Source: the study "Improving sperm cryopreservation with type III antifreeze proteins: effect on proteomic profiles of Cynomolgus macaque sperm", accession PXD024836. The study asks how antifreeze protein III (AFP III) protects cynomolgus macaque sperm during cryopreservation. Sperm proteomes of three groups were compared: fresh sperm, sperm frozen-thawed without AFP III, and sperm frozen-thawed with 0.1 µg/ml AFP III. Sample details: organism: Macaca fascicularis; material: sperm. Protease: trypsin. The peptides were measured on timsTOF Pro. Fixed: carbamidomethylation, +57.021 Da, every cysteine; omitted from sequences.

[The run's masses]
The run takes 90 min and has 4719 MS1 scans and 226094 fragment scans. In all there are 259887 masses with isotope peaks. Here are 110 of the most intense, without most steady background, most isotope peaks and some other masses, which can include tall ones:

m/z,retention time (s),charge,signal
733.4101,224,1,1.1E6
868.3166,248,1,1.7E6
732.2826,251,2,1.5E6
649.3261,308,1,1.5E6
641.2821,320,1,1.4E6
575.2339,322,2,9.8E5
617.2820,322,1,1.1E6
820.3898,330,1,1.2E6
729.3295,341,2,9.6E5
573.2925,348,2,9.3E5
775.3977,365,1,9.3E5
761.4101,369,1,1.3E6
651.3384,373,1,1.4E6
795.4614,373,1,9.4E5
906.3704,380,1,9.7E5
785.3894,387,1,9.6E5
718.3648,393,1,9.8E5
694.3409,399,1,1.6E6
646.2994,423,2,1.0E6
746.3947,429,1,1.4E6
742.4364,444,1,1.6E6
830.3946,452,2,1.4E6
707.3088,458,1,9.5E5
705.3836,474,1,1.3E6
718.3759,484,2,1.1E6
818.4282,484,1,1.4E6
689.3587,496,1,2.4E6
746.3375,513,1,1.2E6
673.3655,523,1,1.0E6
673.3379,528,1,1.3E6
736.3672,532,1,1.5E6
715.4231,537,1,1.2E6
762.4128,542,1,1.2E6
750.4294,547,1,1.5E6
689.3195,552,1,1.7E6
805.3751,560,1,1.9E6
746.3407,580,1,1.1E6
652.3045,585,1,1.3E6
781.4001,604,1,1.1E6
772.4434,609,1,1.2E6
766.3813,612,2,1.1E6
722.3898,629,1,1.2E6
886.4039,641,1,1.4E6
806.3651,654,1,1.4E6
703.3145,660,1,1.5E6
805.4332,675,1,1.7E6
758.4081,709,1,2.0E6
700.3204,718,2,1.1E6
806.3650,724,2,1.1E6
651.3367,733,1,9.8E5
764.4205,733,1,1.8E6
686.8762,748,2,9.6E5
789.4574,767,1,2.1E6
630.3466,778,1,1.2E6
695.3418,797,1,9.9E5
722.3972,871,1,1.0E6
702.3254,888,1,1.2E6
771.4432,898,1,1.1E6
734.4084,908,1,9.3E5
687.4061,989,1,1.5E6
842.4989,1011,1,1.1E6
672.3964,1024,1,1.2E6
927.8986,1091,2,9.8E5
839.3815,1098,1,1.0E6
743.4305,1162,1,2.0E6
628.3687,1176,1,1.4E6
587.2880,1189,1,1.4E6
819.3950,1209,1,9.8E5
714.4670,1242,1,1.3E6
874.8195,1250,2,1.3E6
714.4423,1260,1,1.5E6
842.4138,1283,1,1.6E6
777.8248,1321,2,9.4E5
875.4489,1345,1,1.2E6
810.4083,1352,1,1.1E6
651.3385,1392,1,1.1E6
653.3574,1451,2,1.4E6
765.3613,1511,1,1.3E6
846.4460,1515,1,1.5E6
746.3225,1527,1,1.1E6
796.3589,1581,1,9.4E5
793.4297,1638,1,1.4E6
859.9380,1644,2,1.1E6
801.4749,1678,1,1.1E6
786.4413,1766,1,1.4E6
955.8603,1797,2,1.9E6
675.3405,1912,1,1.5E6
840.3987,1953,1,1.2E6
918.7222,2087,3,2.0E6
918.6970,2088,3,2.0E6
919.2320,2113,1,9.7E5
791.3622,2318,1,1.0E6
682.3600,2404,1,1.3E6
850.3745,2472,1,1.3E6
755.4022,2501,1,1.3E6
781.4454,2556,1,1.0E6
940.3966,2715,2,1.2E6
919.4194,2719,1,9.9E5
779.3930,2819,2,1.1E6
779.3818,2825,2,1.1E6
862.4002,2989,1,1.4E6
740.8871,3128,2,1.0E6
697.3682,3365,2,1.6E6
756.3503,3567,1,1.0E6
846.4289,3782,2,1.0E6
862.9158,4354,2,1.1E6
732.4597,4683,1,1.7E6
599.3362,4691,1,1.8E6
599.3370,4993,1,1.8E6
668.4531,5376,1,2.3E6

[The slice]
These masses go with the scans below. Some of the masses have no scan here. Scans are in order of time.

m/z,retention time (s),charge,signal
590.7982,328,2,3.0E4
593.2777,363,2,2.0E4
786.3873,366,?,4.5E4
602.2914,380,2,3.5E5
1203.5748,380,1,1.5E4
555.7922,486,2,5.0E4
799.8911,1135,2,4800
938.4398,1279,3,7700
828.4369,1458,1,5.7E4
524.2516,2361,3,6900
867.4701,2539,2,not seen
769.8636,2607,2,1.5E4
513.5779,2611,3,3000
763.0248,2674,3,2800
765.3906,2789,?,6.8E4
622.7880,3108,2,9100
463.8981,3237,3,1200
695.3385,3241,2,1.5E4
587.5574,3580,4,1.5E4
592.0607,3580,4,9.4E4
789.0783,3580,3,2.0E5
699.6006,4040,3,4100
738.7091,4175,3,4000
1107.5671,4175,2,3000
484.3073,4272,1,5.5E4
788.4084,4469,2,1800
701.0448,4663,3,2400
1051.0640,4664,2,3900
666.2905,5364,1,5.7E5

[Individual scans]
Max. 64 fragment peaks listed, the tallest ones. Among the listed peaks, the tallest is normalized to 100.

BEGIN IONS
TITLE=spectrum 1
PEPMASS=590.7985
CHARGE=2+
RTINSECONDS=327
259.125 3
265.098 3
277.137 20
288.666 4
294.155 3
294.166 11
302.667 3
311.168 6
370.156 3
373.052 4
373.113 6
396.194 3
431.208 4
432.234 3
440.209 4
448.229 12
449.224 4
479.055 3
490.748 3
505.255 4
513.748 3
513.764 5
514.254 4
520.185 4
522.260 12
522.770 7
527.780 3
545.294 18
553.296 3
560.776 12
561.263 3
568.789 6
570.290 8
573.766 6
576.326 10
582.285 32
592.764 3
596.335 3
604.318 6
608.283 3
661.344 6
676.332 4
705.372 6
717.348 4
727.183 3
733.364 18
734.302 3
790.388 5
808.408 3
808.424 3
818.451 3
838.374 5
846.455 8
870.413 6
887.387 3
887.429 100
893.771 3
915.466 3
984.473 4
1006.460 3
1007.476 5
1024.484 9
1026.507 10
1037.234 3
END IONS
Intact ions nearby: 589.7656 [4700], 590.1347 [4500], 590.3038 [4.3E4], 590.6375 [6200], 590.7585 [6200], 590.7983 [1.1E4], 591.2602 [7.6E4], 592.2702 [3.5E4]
Peptide call: HRPNVELCR - 0.99
Peak labels: 277.137 b2-NH3 | 294.155 b5-NH3^2 | 294.166 b2 | 302.667 b5^2 | 311.168 int. PNV | 431.208 y3-NH3 | 440.209 int. PNVE | 448.229 y3 | 505.255 b4 | 513.764 y8-NH3^2 | 522.260 y8^2 | 553.296 int. PNVEL | 582.285 p-NH3^2 | 604.318 b5 | 676.332 y5 | 705.372 a6 | 733.364 b6 | 790.388 y6 | 818.451 a7 | 846.455 b7 | 870.413 y7-NH3 | 887.429 y7 | 1006.460 b8 | 1026.507 y8-NH3

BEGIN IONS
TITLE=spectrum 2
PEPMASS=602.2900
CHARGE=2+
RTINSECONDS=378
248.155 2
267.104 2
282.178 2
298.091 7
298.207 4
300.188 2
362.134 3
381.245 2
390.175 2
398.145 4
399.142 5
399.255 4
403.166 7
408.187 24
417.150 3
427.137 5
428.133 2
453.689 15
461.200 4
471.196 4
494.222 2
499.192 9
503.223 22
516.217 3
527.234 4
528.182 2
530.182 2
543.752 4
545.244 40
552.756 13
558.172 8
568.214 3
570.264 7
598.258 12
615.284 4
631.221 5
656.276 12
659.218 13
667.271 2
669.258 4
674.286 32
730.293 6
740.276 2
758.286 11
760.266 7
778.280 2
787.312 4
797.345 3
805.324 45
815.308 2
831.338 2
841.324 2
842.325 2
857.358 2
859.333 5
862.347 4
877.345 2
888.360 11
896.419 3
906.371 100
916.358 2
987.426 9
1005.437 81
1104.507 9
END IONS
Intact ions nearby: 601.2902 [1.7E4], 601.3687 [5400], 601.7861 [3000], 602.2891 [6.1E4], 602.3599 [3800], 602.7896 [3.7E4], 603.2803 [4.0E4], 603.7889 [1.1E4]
Peptide call: VVVTMQ[+0.9840]HCTK - 0.99
Peak labels: 248.155 y2 | 267.104 int. Q[+0.9840]H | 282.178 int. VVT-H2O | 298.091 int. HC | 298.207 b3 | 300.188 int. VVT | 362.134 int. TMQ[+0.9840] | 381.245 b4-H2O | 390.175 y3-H2O | 398.145 int. MQ[+0.9840]H | 399.142 int. HCT | 399.255 b4 | 403.166 y6^2 | 408.187 y3 | 427.137 int. Q[+0.9840]HC | 453.689 y7^2 | 461.200 int. VTMQ[+0.9840] | 494.222 y8-H2O^2 | 499.192 int. TMQ[+0.9840]H | 503.223 y8^2 | 527.234 y4-H2O | 528.182 int. Q[+0.9840]HCT | 543.752 y9-H2O^2 | 545.244 y4 | 552.756 y9^2 | 558.172 int. MQ[+0.9840]HC | 656.276 y5-H2O | 674.286 y5 | 787.312 y6-H2O | 805.324 y6 | 888.360 y7-H2O | 906.371 y7 | 987.426 y8-H2O | 1005.437 y8 | 1104.507 y9

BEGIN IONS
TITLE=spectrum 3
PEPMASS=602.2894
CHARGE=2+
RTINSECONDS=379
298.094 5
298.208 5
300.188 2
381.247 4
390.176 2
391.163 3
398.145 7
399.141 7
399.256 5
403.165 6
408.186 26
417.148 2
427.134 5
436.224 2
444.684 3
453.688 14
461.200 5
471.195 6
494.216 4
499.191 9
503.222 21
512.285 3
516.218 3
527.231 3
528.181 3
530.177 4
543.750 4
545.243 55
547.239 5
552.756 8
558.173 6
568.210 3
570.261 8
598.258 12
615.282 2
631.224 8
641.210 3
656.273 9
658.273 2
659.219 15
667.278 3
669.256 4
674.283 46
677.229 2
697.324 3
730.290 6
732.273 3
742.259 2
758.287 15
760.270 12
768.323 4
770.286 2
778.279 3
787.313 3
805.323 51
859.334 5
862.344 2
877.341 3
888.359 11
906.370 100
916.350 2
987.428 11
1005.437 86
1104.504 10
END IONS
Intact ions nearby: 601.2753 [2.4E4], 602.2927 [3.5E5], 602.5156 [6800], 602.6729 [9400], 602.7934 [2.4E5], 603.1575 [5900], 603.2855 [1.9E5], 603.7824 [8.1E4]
The same precursor as scan 2 and at about the same time. Recurring here: scan 2's y6, y6^2, y7, y7^2, y8, y8^2, y9 and y9^2.
Peptide call: VVVTMQ[+0.9840]HCTK - 0.99
Peak labels: 298.094 int. HC | 298.208 b3 | 300.188 int. VVT | 381.247 b4-H2O | 390.176 y3-H2O | 391.163 y3-NH3 | 398.145 int. MQ[+0.9840]H | 399.141 int. HCT | 399.256 b4 | 403.165 y6^2 | 408.186 y3 | 427.134 int. Q[+0.9840]HC | 444.684 y7-H2O^2 | 453.688 y7^2 | 461.200 int. VTMQ[+0.9840] | 494.216 y8-H2O^2 | 499.191 int. TMQ[+0.9840]H | 503.222 y8^2 | 512.285 b5-H2O | 527.231 y4-H2O | 528.181 int. Q[+0.9840]HCT | 543.750 y9-H2O^2 | 545.243 y4 | 552.756 y9^2 | 558.173 int. MQ[+0.9840]HC | 656.273 y5-H2O | 674.283 y5 | 787.313 y6-H2O | 805.323 y6 | 888.359 y7-H2O | 906.370 y7 | 987.428 y8-H2O | 1005.437 y8 | 1104.504 y9

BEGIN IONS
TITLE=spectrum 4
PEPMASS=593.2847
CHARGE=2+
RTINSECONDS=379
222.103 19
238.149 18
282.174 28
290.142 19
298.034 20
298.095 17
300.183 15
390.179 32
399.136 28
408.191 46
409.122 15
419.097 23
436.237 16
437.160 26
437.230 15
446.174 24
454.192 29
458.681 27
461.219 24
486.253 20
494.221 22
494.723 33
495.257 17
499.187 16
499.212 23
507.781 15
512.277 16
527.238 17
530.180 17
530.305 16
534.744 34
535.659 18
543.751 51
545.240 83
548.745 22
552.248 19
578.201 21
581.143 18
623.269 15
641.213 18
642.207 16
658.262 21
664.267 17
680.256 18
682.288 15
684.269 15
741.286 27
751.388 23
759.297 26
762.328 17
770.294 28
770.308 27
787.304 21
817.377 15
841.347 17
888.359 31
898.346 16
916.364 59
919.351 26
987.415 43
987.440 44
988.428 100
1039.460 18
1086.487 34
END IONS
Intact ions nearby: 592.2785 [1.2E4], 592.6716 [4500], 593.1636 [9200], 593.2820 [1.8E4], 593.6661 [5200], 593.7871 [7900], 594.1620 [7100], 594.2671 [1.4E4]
Relative to scan 3, this peptide measures about 18.01 Da lighter. Shared peaks include scan 3's y3 and y4. Shifted by that mass, divided by the ion's charge: scan 3's y6 to 787.304, y7 to 888.359, y8 to 987.440, y8^2 to 494.221, y9 to 1086.487.
Peptide call: VVVTMQ[-17.0265]HCTK - 0.80
Peak labels: 390.179 y3-H2O | 408.191 y3 | 409.122 int. Q[-17.0265]HC | 494.221 y8^2 | 512.277 b5-H2O | 527.238 y4-H2O | 530.305 b5 | 534.744 y9-H2O^2 | 543.751 y9^2 | 545.240 y4 | 770.294 y6-NH3 | 787.304 y6 | 888.359 y7 | 987.440 y8 | 1039.460 b9 | 1086.487 y9

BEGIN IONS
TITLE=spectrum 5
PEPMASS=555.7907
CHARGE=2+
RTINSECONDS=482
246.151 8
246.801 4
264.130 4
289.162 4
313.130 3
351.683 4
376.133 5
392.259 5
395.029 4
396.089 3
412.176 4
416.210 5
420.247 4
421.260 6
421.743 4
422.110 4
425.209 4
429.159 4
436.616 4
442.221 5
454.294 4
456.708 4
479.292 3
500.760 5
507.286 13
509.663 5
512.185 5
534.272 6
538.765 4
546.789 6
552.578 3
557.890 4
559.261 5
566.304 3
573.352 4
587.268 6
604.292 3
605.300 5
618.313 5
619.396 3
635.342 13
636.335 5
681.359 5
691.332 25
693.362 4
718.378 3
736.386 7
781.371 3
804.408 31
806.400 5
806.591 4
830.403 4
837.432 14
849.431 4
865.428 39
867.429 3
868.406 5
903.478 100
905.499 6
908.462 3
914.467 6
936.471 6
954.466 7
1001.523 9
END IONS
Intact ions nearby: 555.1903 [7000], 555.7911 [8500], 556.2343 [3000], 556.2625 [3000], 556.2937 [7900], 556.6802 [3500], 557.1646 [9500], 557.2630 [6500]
Peptide call: RIMPHTEAR - 0.98
Peak labels: 246.151 y2 | 546.789 p-H2O^2 | 618.313 b5-NH3 | 635.342 b5 | 718.378 b6-H2O | 736.386 b6 | 837.432 a7 | 865.428 b7 | 936.471 b8 | 954.466 y8

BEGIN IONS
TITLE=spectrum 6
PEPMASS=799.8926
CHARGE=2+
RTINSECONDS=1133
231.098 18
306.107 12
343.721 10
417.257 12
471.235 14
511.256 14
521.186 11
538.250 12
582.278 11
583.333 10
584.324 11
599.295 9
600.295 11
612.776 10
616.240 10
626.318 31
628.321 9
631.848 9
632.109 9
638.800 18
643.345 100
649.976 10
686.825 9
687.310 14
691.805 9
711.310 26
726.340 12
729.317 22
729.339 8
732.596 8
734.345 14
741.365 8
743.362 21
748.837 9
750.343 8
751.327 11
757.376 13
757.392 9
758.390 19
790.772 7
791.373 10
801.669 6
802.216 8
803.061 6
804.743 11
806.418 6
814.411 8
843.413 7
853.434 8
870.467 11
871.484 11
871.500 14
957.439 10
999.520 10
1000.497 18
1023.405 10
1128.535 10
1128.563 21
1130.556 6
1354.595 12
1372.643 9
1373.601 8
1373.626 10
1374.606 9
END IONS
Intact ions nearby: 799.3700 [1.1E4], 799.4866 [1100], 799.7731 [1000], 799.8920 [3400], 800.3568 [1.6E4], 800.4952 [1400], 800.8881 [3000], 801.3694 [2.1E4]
Peptide call: IIDEEELNPENKR - 0.99
Peak labels: 417.257 y3 | 582.278 b5-H2O | 600.295 b5 | 626.318 y5-NH3 | 643.345 y5 | 686.825 y11^2 | 711.310 b6-H2O | 729.339 b6 | 734.345 y12-H2O^2 | 743.362 y12^2 | 757.392 y6 | 870.467 y7 | 999.520 y8 | 1128.563 y9 | 1372.643 y11

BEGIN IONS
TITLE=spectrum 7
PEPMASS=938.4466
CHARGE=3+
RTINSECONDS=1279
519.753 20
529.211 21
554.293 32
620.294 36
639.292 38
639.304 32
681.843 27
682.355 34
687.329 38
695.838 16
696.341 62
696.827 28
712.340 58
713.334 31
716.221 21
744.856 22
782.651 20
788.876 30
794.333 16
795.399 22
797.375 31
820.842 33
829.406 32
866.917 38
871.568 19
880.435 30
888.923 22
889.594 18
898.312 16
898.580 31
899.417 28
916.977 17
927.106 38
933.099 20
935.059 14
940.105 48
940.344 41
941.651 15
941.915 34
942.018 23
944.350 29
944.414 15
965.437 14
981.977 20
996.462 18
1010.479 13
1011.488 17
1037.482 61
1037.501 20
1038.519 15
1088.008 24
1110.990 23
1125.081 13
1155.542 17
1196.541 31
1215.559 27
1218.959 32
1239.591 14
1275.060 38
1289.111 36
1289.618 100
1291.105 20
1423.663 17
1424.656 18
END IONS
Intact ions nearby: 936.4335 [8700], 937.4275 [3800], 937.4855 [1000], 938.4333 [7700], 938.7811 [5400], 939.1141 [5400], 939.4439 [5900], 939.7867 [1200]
Peptide call: VHFTATHPANSNIPSTTPSPDSELHR - 0.60
Peak labels: 554.293 y4 | 620.294 y11^2 | 639.304 b12^2 | 687.329 b13-NH3^2 | 695.838 b13^2 | 712.340 y13^2 | 829.406 b16-H2O^2 | 880.435 b17-NH3^2 | 888.923 b17^2 | 1010.479 y19^2 | 1037.501 y9 | 1215.559 y23^2 | 1239.591 y11 | 1289.111 y24^2 | 1289.618 y24^2+i | 1423.663 y13 | 1424.656 y13+i

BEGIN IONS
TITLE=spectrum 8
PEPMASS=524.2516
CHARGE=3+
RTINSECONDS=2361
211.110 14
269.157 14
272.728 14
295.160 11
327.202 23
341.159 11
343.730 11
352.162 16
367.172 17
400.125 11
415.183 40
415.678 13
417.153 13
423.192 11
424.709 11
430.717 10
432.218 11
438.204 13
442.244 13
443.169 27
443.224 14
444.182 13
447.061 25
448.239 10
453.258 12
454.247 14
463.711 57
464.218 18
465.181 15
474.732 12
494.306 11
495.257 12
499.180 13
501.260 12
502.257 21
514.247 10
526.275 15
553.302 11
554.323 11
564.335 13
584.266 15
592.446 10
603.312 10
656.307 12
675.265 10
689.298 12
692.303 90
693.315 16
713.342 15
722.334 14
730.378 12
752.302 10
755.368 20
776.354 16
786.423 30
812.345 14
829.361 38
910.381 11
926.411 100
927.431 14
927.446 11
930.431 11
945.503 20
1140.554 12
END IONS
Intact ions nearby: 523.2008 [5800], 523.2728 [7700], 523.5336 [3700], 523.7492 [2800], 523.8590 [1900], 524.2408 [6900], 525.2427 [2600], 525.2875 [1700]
Peptide call: FPWTLPHCQQTR - 0.90
Peak labels: 415.183 y6^2 | 463.711 y7^2 | 584.266 b9^2 | 692.303 y5 | 752.302 int. PHCQQT | 829.361 y6 | 926.411 y7

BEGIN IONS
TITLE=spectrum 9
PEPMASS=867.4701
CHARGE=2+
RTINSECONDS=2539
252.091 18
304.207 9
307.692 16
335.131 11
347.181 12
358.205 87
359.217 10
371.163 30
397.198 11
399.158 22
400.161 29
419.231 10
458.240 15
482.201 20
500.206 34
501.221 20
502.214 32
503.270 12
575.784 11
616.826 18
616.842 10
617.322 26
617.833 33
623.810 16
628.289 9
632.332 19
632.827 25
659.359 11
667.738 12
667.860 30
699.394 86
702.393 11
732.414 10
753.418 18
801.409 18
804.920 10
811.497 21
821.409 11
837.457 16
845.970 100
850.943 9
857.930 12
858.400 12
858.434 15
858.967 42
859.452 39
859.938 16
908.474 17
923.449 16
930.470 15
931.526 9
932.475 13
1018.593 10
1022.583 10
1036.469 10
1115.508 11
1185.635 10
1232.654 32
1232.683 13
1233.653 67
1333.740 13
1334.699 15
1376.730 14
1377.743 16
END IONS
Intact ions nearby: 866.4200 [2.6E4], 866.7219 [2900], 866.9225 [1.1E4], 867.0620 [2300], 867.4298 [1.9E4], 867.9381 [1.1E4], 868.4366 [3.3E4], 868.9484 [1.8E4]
Peptide call: unassigned

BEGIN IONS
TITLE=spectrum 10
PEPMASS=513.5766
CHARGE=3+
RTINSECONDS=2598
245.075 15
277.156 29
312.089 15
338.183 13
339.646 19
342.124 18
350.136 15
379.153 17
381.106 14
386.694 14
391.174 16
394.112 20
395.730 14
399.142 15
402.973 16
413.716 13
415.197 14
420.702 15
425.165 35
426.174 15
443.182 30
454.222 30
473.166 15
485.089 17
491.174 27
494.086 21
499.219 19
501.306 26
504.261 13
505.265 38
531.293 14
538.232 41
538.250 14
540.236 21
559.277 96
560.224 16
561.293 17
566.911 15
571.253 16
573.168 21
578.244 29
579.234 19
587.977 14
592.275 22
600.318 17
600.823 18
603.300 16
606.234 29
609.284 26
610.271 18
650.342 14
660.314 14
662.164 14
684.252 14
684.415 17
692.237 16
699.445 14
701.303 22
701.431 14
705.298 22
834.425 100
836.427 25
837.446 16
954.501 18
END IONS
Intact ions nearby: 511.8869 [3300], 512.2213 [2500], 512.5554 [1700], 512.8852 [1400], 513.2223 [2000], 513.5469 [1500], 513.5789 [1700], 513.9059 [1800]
Peptide call: PDETYVPKAFDEK - 0.98
Peak labels: 342.124 b3 | 391.174 y3 | 425.165 b4-H2O | 443.182 b4 | 538.250 y4 | 606.234 b5 | 609.284 y5 | 705.298 b6 | 834.425 y7

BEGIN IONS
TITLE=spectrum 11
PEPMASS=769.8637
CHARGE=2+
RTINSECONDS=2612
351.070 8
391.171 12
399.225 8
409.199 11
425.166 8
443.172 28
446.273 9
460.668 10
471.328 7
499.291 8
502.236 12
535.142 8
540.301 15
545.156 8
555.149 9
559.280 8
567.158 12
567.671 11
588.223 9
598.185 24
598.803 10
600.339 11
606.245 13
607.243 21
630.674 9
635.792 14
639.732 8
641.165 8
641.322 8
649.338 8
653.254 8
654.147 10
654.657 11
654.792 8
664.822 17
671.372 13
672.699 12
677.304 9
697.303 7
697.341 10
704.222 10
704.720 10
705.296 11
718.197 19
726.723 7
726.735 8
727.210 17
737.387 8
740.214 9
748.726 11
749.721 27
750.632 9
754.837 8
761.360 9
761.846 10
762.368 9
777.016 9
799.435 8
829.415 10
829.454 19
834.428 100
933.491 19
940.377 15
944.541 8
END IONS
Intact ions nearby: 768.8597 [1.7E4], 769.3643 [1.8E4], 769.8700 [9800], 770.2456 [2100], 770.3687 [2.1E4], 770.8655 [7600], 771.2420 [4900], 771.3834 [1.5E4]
Same neutral mass as scan 10, at another charge and at about the same time. Recurring here: scan 10's b4, b5, b6, y3 and y7.
Peptide call: PDETYVPKAFDEK - 0.65
Peak labels: 391.171 y3 | 409.199 y7-NH3^2 | 425.166 b4-H2O | 443.172 b4 | 559.280 int. PKAFD | 588.223 b5-H2O | 606.245 b5 | 677.304 a6 | 705.296 b6 | 737.387 y6 | 761.360 p-NH3^2 | 834.428 y7 | 933.491 y8

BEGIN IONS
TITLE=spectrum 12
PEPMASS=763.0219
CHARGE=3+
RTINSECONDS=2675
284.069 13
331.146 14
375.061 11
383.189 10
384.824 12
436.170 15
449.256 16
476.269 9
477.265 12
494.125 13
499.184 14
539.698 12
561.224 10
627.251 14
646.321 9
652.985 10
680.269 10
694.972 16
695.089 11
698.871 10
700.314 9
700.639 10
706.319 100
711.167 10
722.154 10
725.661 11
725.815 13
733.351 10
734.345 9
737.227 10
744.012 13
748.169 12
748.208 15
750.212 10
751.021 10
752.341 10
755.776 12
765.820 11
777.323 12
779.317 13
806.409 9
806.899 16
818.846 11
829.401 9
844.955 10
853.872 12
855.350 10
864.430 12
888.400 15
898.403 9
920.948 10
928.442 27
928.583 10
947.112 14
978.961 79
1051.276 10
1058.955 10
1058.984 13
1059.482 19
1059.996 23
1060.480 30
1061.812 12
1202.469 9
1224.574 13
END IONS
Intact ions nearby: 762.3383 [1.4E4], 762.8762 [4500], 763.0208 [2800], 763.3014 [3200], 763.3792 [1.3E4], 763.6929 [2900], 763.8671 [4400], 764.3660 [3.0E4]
Peptide call: GLCTEDEDLKDDGHIITLDK - 0.85
Peak labels: 331.146 b3 | 476.269 y4 | 561.224 b5 | 652.985 y17^3 | 706.319 y18^3 | 806.409 y14^2 | 928.442 y16^2 | 978.961 y17^2 | 1058.984 y18^2 | 1059.482 y18^2+i

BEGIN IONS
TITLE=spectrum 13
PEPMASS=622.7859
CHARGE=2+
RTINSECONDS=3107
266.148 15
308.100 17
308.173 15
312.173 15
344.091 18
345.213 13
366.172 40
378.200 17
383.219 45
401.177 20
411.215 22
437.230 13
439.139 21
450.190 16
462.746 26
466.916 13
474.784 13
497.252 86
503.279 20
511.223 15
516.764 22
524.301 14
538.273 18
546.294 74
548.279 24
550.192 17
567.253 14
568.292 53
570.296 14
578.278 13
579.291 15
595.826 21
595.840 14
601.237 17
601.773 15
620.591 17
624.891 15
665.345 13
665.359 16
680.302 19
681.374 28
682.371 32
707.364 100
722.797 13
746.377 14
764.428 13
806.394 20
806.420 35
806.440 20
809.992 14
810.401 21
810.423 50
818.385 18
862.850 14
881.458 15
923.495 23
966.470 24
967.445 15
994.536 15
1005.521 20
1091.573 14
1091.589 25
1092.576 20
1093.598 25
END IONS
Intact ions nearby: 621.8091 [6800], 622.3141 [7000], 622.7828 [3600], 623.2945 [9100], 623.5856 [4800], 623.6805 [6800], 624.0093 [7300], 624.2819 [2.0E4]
Peptide call: MFCVGFLEGGK - 0.65
Peak labels: 439.139 b3 | 503.279 y5 | 548.279 y10-H2O^2 | 707.364 y7 | 806.440 y8 | 966.470 y9

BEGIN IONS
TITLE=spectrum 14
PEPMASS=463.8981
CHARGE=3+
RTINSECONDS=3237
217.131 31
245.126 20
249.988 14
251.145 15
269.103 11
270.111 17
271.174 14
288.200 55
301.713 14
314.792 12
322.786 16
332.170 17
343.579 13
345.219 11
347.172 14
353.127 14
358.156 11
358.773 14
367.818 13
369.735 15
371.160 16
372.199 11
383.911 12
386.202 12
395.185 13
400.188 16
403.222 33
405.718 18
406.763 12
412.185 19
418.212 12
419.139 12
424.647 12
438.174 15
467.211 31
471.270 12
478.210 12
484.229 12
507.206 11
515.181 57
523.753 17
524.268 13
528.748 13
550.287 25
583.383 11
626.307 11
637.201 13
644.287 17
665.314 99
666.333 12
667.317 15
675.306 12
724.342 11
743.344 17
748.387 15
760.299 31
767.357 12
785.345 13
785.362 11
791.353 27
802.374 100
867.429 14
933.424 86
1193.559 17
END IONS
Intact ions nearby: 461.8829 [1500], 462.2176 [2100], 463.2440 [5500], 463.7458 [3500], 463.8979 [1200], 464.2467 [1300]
Peptide call: VPFLMHDFDLR - 0.99
Peak labels: 271.174 y2-NH3 | 288.200 y2 | 386.202 y3-NH3 | 403.222 y3 | 467.211 y7^2 | 515.181 int. HDFD | 523.753 y8^2 | 550.287 y4 | 626.307 int. PFLMH | 665.314 y5 | 785.362 y6-NH3 | 802.374 y6 | 933.424 y7 | 1193.559 y9

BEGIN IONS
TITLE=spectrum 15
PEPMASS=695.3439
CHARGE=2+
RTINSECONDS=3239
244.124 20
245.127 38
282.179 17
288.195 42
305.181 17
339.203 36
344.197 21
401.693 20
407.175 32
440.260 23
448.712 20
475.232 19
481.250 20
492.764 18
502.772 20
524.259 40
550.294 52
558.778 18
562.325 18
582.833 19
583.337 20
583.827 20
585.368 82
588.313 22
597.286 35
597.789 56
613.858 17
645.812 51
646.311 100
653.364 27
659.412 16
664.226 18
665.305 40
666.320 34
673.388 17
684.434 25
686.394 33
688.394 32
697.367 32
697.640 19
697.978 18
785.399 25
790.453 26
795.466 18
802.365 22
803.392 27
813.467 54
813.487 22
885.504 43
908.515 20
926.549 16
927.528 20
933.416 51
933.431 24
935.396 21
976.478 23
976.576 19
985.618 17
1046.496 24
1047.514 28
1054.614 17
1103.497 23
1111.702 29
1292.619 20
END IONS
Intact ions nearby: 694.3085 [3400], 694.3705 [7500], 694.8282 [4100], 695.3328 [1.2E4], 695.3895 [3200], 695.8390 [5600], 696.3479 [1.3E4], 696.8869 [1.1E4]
The same neutral mass as scan 14, in a different charge state and at about the same time. The peaks in common include that scan's y2, y4, y6 and y7.
Peptide call: VPFLMHDFDLR - 0.90
Peak labels: 288.195 y2 | 344.197 b3 | 401.693 y6^2 | 550.294 y4 | 588.313 b5 | 597.286 y9^2 | 645.812 y10^2 | 802.365 y6 | 933.431 y7 | 1046.496 y8

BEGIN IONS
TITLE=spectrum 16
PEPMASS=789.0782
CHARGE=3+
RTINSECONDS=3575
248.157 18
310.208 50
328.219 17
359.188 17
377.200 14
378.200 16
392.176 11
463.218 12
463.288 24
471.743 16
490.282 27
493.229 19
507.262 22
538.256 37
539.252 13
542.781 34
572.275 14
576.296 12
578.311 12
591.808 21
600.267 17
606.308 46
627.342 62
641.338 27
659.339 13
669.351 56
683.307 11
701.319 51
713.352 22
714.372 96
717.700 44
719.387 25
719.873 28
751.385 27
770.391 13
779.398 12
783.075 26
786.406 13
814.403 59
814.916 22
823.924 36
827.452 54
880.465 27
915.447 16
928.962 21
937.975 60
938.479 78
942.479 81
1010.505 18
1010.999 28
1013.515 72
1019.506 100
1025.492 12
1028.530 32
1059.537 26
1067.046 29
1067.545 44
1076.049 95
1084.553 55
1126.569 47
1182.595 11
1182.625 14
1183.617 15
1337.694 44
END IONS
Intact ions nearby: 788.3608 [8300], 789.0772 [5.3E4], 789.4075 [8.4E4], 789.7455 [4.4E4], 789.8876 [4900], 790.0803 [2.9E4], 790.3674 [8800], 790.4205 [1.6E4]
Peptide call: LTLYDIAHTPGVAADLSHIETK - 0.99
Peak labels: 248.157 y2 | 310.208 b3-H2O | 328.219 b3 | 359.188 y3-H2O | 377.200 y3 | 378.200 int. TLY | 392.176 int. LYD | 471.743 y8^2 | 490.282 y4 | 507.262 y9^2 | 542.781 y10^2 | 578.311 a5 | 591.808 b11^2 | 606.308 b5 | 627.342 y5 | 641.338 b12^2 | 669.351 y13^2 | 714.372 y6 | 717.700 y20^3 | 719.387 b6 | 719.873 y14^2 | 751.385 y21^3 | 779.398 y15-H2O^2 | 783.075 p-H2O^3 | 814.916 y16-H2O^2 | 823.924 y16^2 | 827.452 y7 | 880.465 y17^2 | 928.962 y18-H2O^2 | 937.975 y18^2 | 938.479 b18^2 | 942.479 y8 | 1010.505 y19-H2O^2 | 1010.999 y19-NH3^2 | 1013.515 y9 | 1019.506 y19^2 | 1028.530 b9 | 1059.537 b20^2 | 1067.046 y20-H2O^2 | 1067.545 y20-H2O^2+i | 1076.049 y20^2 | 1084.553 y10 | 1126.569 y21^2 | 1182.595 b11 | 1183.617 y11 | 1337.694 y13

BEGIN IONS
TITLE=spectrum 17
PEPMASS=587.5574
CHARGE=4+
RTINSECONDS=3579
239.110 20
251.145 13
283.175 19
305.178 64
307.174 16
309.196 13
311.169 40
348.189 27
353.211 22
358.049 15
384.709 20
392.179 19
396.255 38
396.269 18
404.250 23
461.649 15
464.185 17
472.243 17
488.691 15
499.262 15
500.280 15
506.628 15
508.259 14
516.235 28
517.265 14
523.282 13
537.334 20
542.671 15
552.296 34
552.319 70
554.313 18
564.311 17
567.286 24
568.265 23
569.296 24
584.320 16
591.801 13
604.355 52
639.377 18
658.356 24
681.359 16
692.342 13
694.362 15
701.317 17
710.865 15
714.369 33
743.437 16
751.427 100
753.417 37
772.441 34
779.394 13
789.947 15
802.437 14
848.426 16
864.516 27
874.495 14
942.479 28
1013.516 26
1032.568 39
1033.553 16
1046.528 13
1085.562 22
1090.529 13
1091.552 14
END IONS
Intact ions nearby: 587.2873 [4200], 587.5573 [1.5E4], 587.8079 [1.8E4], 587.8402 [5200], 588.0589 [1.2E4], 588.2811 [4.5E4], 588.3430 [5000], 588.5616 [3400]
Peptide call: LTLYDIAHT[-18.0106]PGVAADLSHIETK - 0.30
Peak labels: 694.362 b14-H2O^2 | 710.865 y14^2 | 714.369 y6 | 779.394 y15^2 | 942.479 y8 | 1013.516 y9

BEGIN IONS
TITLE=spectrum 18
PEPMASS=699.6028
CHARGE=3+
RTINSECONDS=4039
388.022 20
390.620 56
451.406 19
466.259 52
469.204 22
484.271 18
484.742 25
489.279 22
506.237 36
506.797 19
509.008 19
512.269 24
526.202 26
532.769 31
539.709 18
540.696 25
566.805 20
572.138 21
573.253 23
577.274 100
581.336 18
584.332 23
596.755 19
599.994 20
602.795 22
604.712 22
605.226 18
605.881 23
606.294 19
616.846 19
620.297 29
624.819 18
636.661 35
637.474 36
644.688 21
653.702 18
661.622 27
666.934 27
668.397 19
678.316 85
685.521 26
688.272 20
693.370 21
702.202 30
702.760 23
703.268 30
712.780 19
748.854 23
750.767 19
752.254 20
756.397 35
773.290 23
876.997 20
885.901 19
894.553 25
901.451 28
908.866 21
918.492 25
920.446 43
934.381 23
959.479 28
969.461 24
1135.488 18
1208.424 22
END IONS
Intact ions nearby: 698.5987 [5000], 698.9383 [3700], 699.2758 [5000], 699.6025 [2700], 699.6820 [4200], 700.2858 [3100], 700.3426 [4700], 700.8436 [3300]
Peptide call: no reliable match

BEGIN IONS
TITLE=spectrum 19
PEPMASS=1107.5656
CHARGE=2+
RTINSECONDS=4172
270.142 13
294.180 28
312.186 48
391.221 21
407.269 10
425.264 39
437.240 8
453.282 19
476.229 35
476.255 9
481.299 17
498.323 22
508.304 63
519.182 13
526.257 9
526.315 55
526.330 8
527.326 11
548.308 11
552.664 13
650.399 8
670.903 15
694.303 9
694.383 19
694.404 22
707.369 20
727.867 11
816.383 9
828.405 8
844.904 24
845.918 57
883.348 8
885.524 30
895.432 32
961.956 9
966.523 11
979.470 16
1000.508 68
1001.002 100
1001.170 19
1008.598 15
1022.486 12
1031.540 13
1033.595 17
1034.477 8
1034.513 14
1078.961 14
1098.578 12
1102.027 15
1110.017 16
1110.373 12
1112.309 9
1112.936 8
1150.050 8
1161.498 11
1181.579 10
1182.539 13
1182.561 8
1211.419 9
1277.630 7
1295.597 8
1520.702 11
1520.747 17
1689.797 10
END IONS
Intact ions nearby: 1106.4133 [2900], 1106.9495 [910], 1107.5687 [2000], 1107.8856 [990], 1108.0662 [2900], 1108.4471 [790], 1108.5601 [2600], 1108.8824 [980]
Peptide call: TLPLTPAPEIFGMNANADITK - 0.90
Peak labels: 270.142 int. TPA | 294.180 b3-H2O | 312.186 b3 | 407.269 b4-H2O | 498.323 a5 | 508.304 b5-H2O | 526.330 b5 | 694.404 b7 | 828.405 y8-H2O | 844.904 y16^2 | 895.432 y17^2 | 1000.508 y19^2 | 1001.002 y19^2+i | 1033.595 b10 | 1034.477 y10 | 1098.578 p-H2O^2 | 1181.579 y11 | 1277.630 y12-NH3 | 1520.747 y14

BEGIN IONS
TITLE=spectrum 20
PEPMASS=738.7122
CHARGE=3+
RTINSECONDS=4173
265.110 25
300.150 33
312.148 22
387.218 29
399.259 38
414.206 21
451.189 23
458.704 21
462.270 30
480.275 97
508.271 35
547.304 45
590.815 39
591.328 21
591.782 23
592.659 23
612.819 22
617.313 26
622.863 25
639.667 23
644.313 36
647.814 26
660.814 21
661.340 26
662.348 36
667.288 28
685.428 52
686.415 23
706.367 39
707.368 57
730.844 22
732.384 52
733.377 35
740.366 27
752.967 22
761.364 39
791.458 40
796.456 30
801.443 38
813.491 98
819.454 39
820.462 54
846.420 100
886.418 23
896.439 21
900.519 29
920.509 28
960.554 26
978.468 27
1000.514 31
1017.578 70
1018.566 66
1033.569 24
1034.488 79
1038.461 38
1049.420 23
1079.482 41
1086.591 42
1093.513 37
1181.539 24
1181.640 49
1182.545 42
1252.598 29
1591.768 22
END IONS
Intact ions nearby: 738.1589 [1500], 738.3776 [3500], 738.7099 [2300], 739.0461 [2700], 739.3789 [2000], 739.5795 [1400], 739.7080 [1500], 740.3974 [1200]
Peptide call: TLPLTPAPEIFGMNANADITK - 0.99
Peak labels: 480.275 int. PLTPA | 508.271 int. PAPEI | 547.304 y5 | 644.313 y6-NH3 | 647.814 y12^2 | 661.340 y6 | 732.384 y7 | 791.458 b8 | 846.420 y8 | 886.418 y17-H2O^2 | 920.509 b9 | 1000.514 y19^2 | 1033.569 b10 | 1034.488 y10 | 1181.539 y11 | 1591.768 y15

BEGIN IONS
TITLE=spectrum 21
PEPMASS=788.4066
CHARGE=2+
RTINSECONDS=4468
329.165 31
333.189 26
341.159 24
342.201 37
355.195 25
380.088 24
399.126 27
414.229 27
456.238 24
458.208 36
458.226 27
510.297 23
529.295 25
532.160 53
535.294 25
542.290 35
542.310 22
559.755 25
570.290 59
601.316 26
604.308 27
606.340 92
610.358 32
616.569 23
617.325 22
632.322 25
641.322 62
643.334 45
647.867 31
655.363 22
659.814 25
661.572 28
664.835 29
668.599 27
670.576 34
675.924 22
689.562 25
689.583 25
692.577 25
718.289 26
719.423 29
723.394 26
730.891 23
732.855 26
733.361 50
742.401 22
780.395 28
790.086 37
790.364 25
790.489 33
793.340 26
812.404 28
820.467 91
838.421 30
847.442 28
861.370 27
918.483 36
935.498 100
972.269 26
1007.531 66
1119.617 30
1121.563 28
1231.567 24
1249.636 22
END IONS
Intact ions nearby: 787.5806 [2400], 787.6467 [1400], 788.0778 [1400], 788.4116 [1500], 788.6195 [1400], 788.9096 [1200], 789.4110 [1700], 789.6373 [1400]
Peptide call: MPVEIAVGEFGLWK - 0.90
Peak labels: 333.189 y2 | 570.290 b5 | 641.322 b6 | 918.483 y8-NH3 | 935.498 y8 | 1119.617 y10
Probably mixed in: LLDNWDTLASTLSK, charge 2, m/z 788.90; its peaks: 342.201 b3 | 456.238 b4 | 606.340 y6 | 719.423 y7 | 820.467 y8

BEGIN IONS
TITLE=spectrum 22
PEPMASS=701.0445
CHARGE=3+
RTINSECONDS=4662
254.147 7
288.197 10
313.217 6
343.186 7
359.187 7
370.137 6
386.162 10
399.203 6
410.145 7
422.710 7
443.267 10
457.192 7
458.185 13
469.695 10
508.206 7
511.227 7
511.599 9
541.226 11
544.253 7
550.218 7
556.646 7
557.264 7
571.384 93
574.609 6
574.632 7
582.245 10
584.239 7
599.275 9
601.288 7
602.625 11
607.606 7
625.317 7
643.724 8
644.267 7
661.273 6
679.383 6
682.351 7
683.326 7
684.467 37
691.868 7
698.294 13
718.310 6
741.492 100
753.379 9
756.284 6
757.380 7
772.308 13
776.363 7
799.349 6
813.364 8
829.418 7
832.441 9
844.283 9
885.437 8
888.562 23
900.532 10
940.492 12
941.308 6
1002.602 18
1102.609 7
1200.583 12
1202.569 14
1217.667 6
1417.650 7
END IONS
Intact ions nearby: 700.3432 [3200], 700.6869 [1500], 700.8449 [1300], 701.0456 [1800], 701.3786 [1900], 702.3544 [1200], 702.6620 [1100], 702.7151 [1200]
Peptide call: GLTAVSNNAGVDNFGLGLLLR - 0.90
Peak labels: 254.147 b3-H2O | 288.197 y2 | 359.187 int. TAVS | 386.162 int. GVDN | 571.384 y5 | 625.317 b7-H2O | 684.467 y6 | 741.492 y7 | 757.380 b8 | 885.437 b10 | 888.562 y8 | 1002.602 y9 | 1417.650 b15

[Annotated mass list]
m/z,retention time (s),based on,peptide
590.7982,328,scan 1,HRPNVELCR
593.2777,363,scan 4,VVVTMQ[-17.0265]HCTK (uncertain)
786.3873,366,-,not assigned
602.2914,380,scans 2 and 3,VVVTMQ[+0.9840]HCTK
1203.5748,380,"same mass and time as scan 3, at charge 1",VVVTMQ[+0.9840]HCTK
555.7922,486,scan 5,RIMPHTEAR
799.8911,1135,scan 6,IIDEEELNPENKR
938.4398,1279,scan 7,VHFTATHPANSNIPSTTPSPDSELHR (uncertain)
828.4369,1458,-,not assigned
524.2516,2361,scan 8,FPWTLPHCQQTR
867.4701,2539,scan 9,not assigned
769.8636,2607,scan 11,PDETYVPKAFDEK (uncertain)
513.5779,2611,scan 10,PDETYVPKAFDEK
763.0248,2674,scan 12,GLCTEDEDLKDDGHIITLDK
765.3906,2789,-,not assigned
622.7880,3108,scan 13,MFCVGFLEGGK (uncertain)
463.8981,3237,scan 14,VPFLMHDFDLR
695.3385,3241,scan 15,VPFLMHDFDLR
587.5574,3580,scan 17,LTLYDIAHT[-18.0106]PGVAADLSHIETK (only a guess)
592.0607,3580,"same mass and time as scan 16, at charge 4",LTLYDIAHTPGVAADLSHIETK
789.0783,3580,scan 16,LTLYDIAHTPGVAADLSHIETK
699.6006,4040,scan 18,not assigned
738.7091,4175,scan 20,TLPLTPAPEIFGMNANADITK
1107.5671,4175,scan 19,TLPLTPAPEIFGMNANADITK
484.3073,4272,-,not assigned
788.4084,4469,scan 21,MPVEIAVGEFGLWK
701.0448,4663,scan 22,GLTAVSNNAGVDNFGLGLLLR
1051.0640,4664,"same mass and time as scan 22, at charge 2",GLTAVSNNAGVDNFGLGLLLR
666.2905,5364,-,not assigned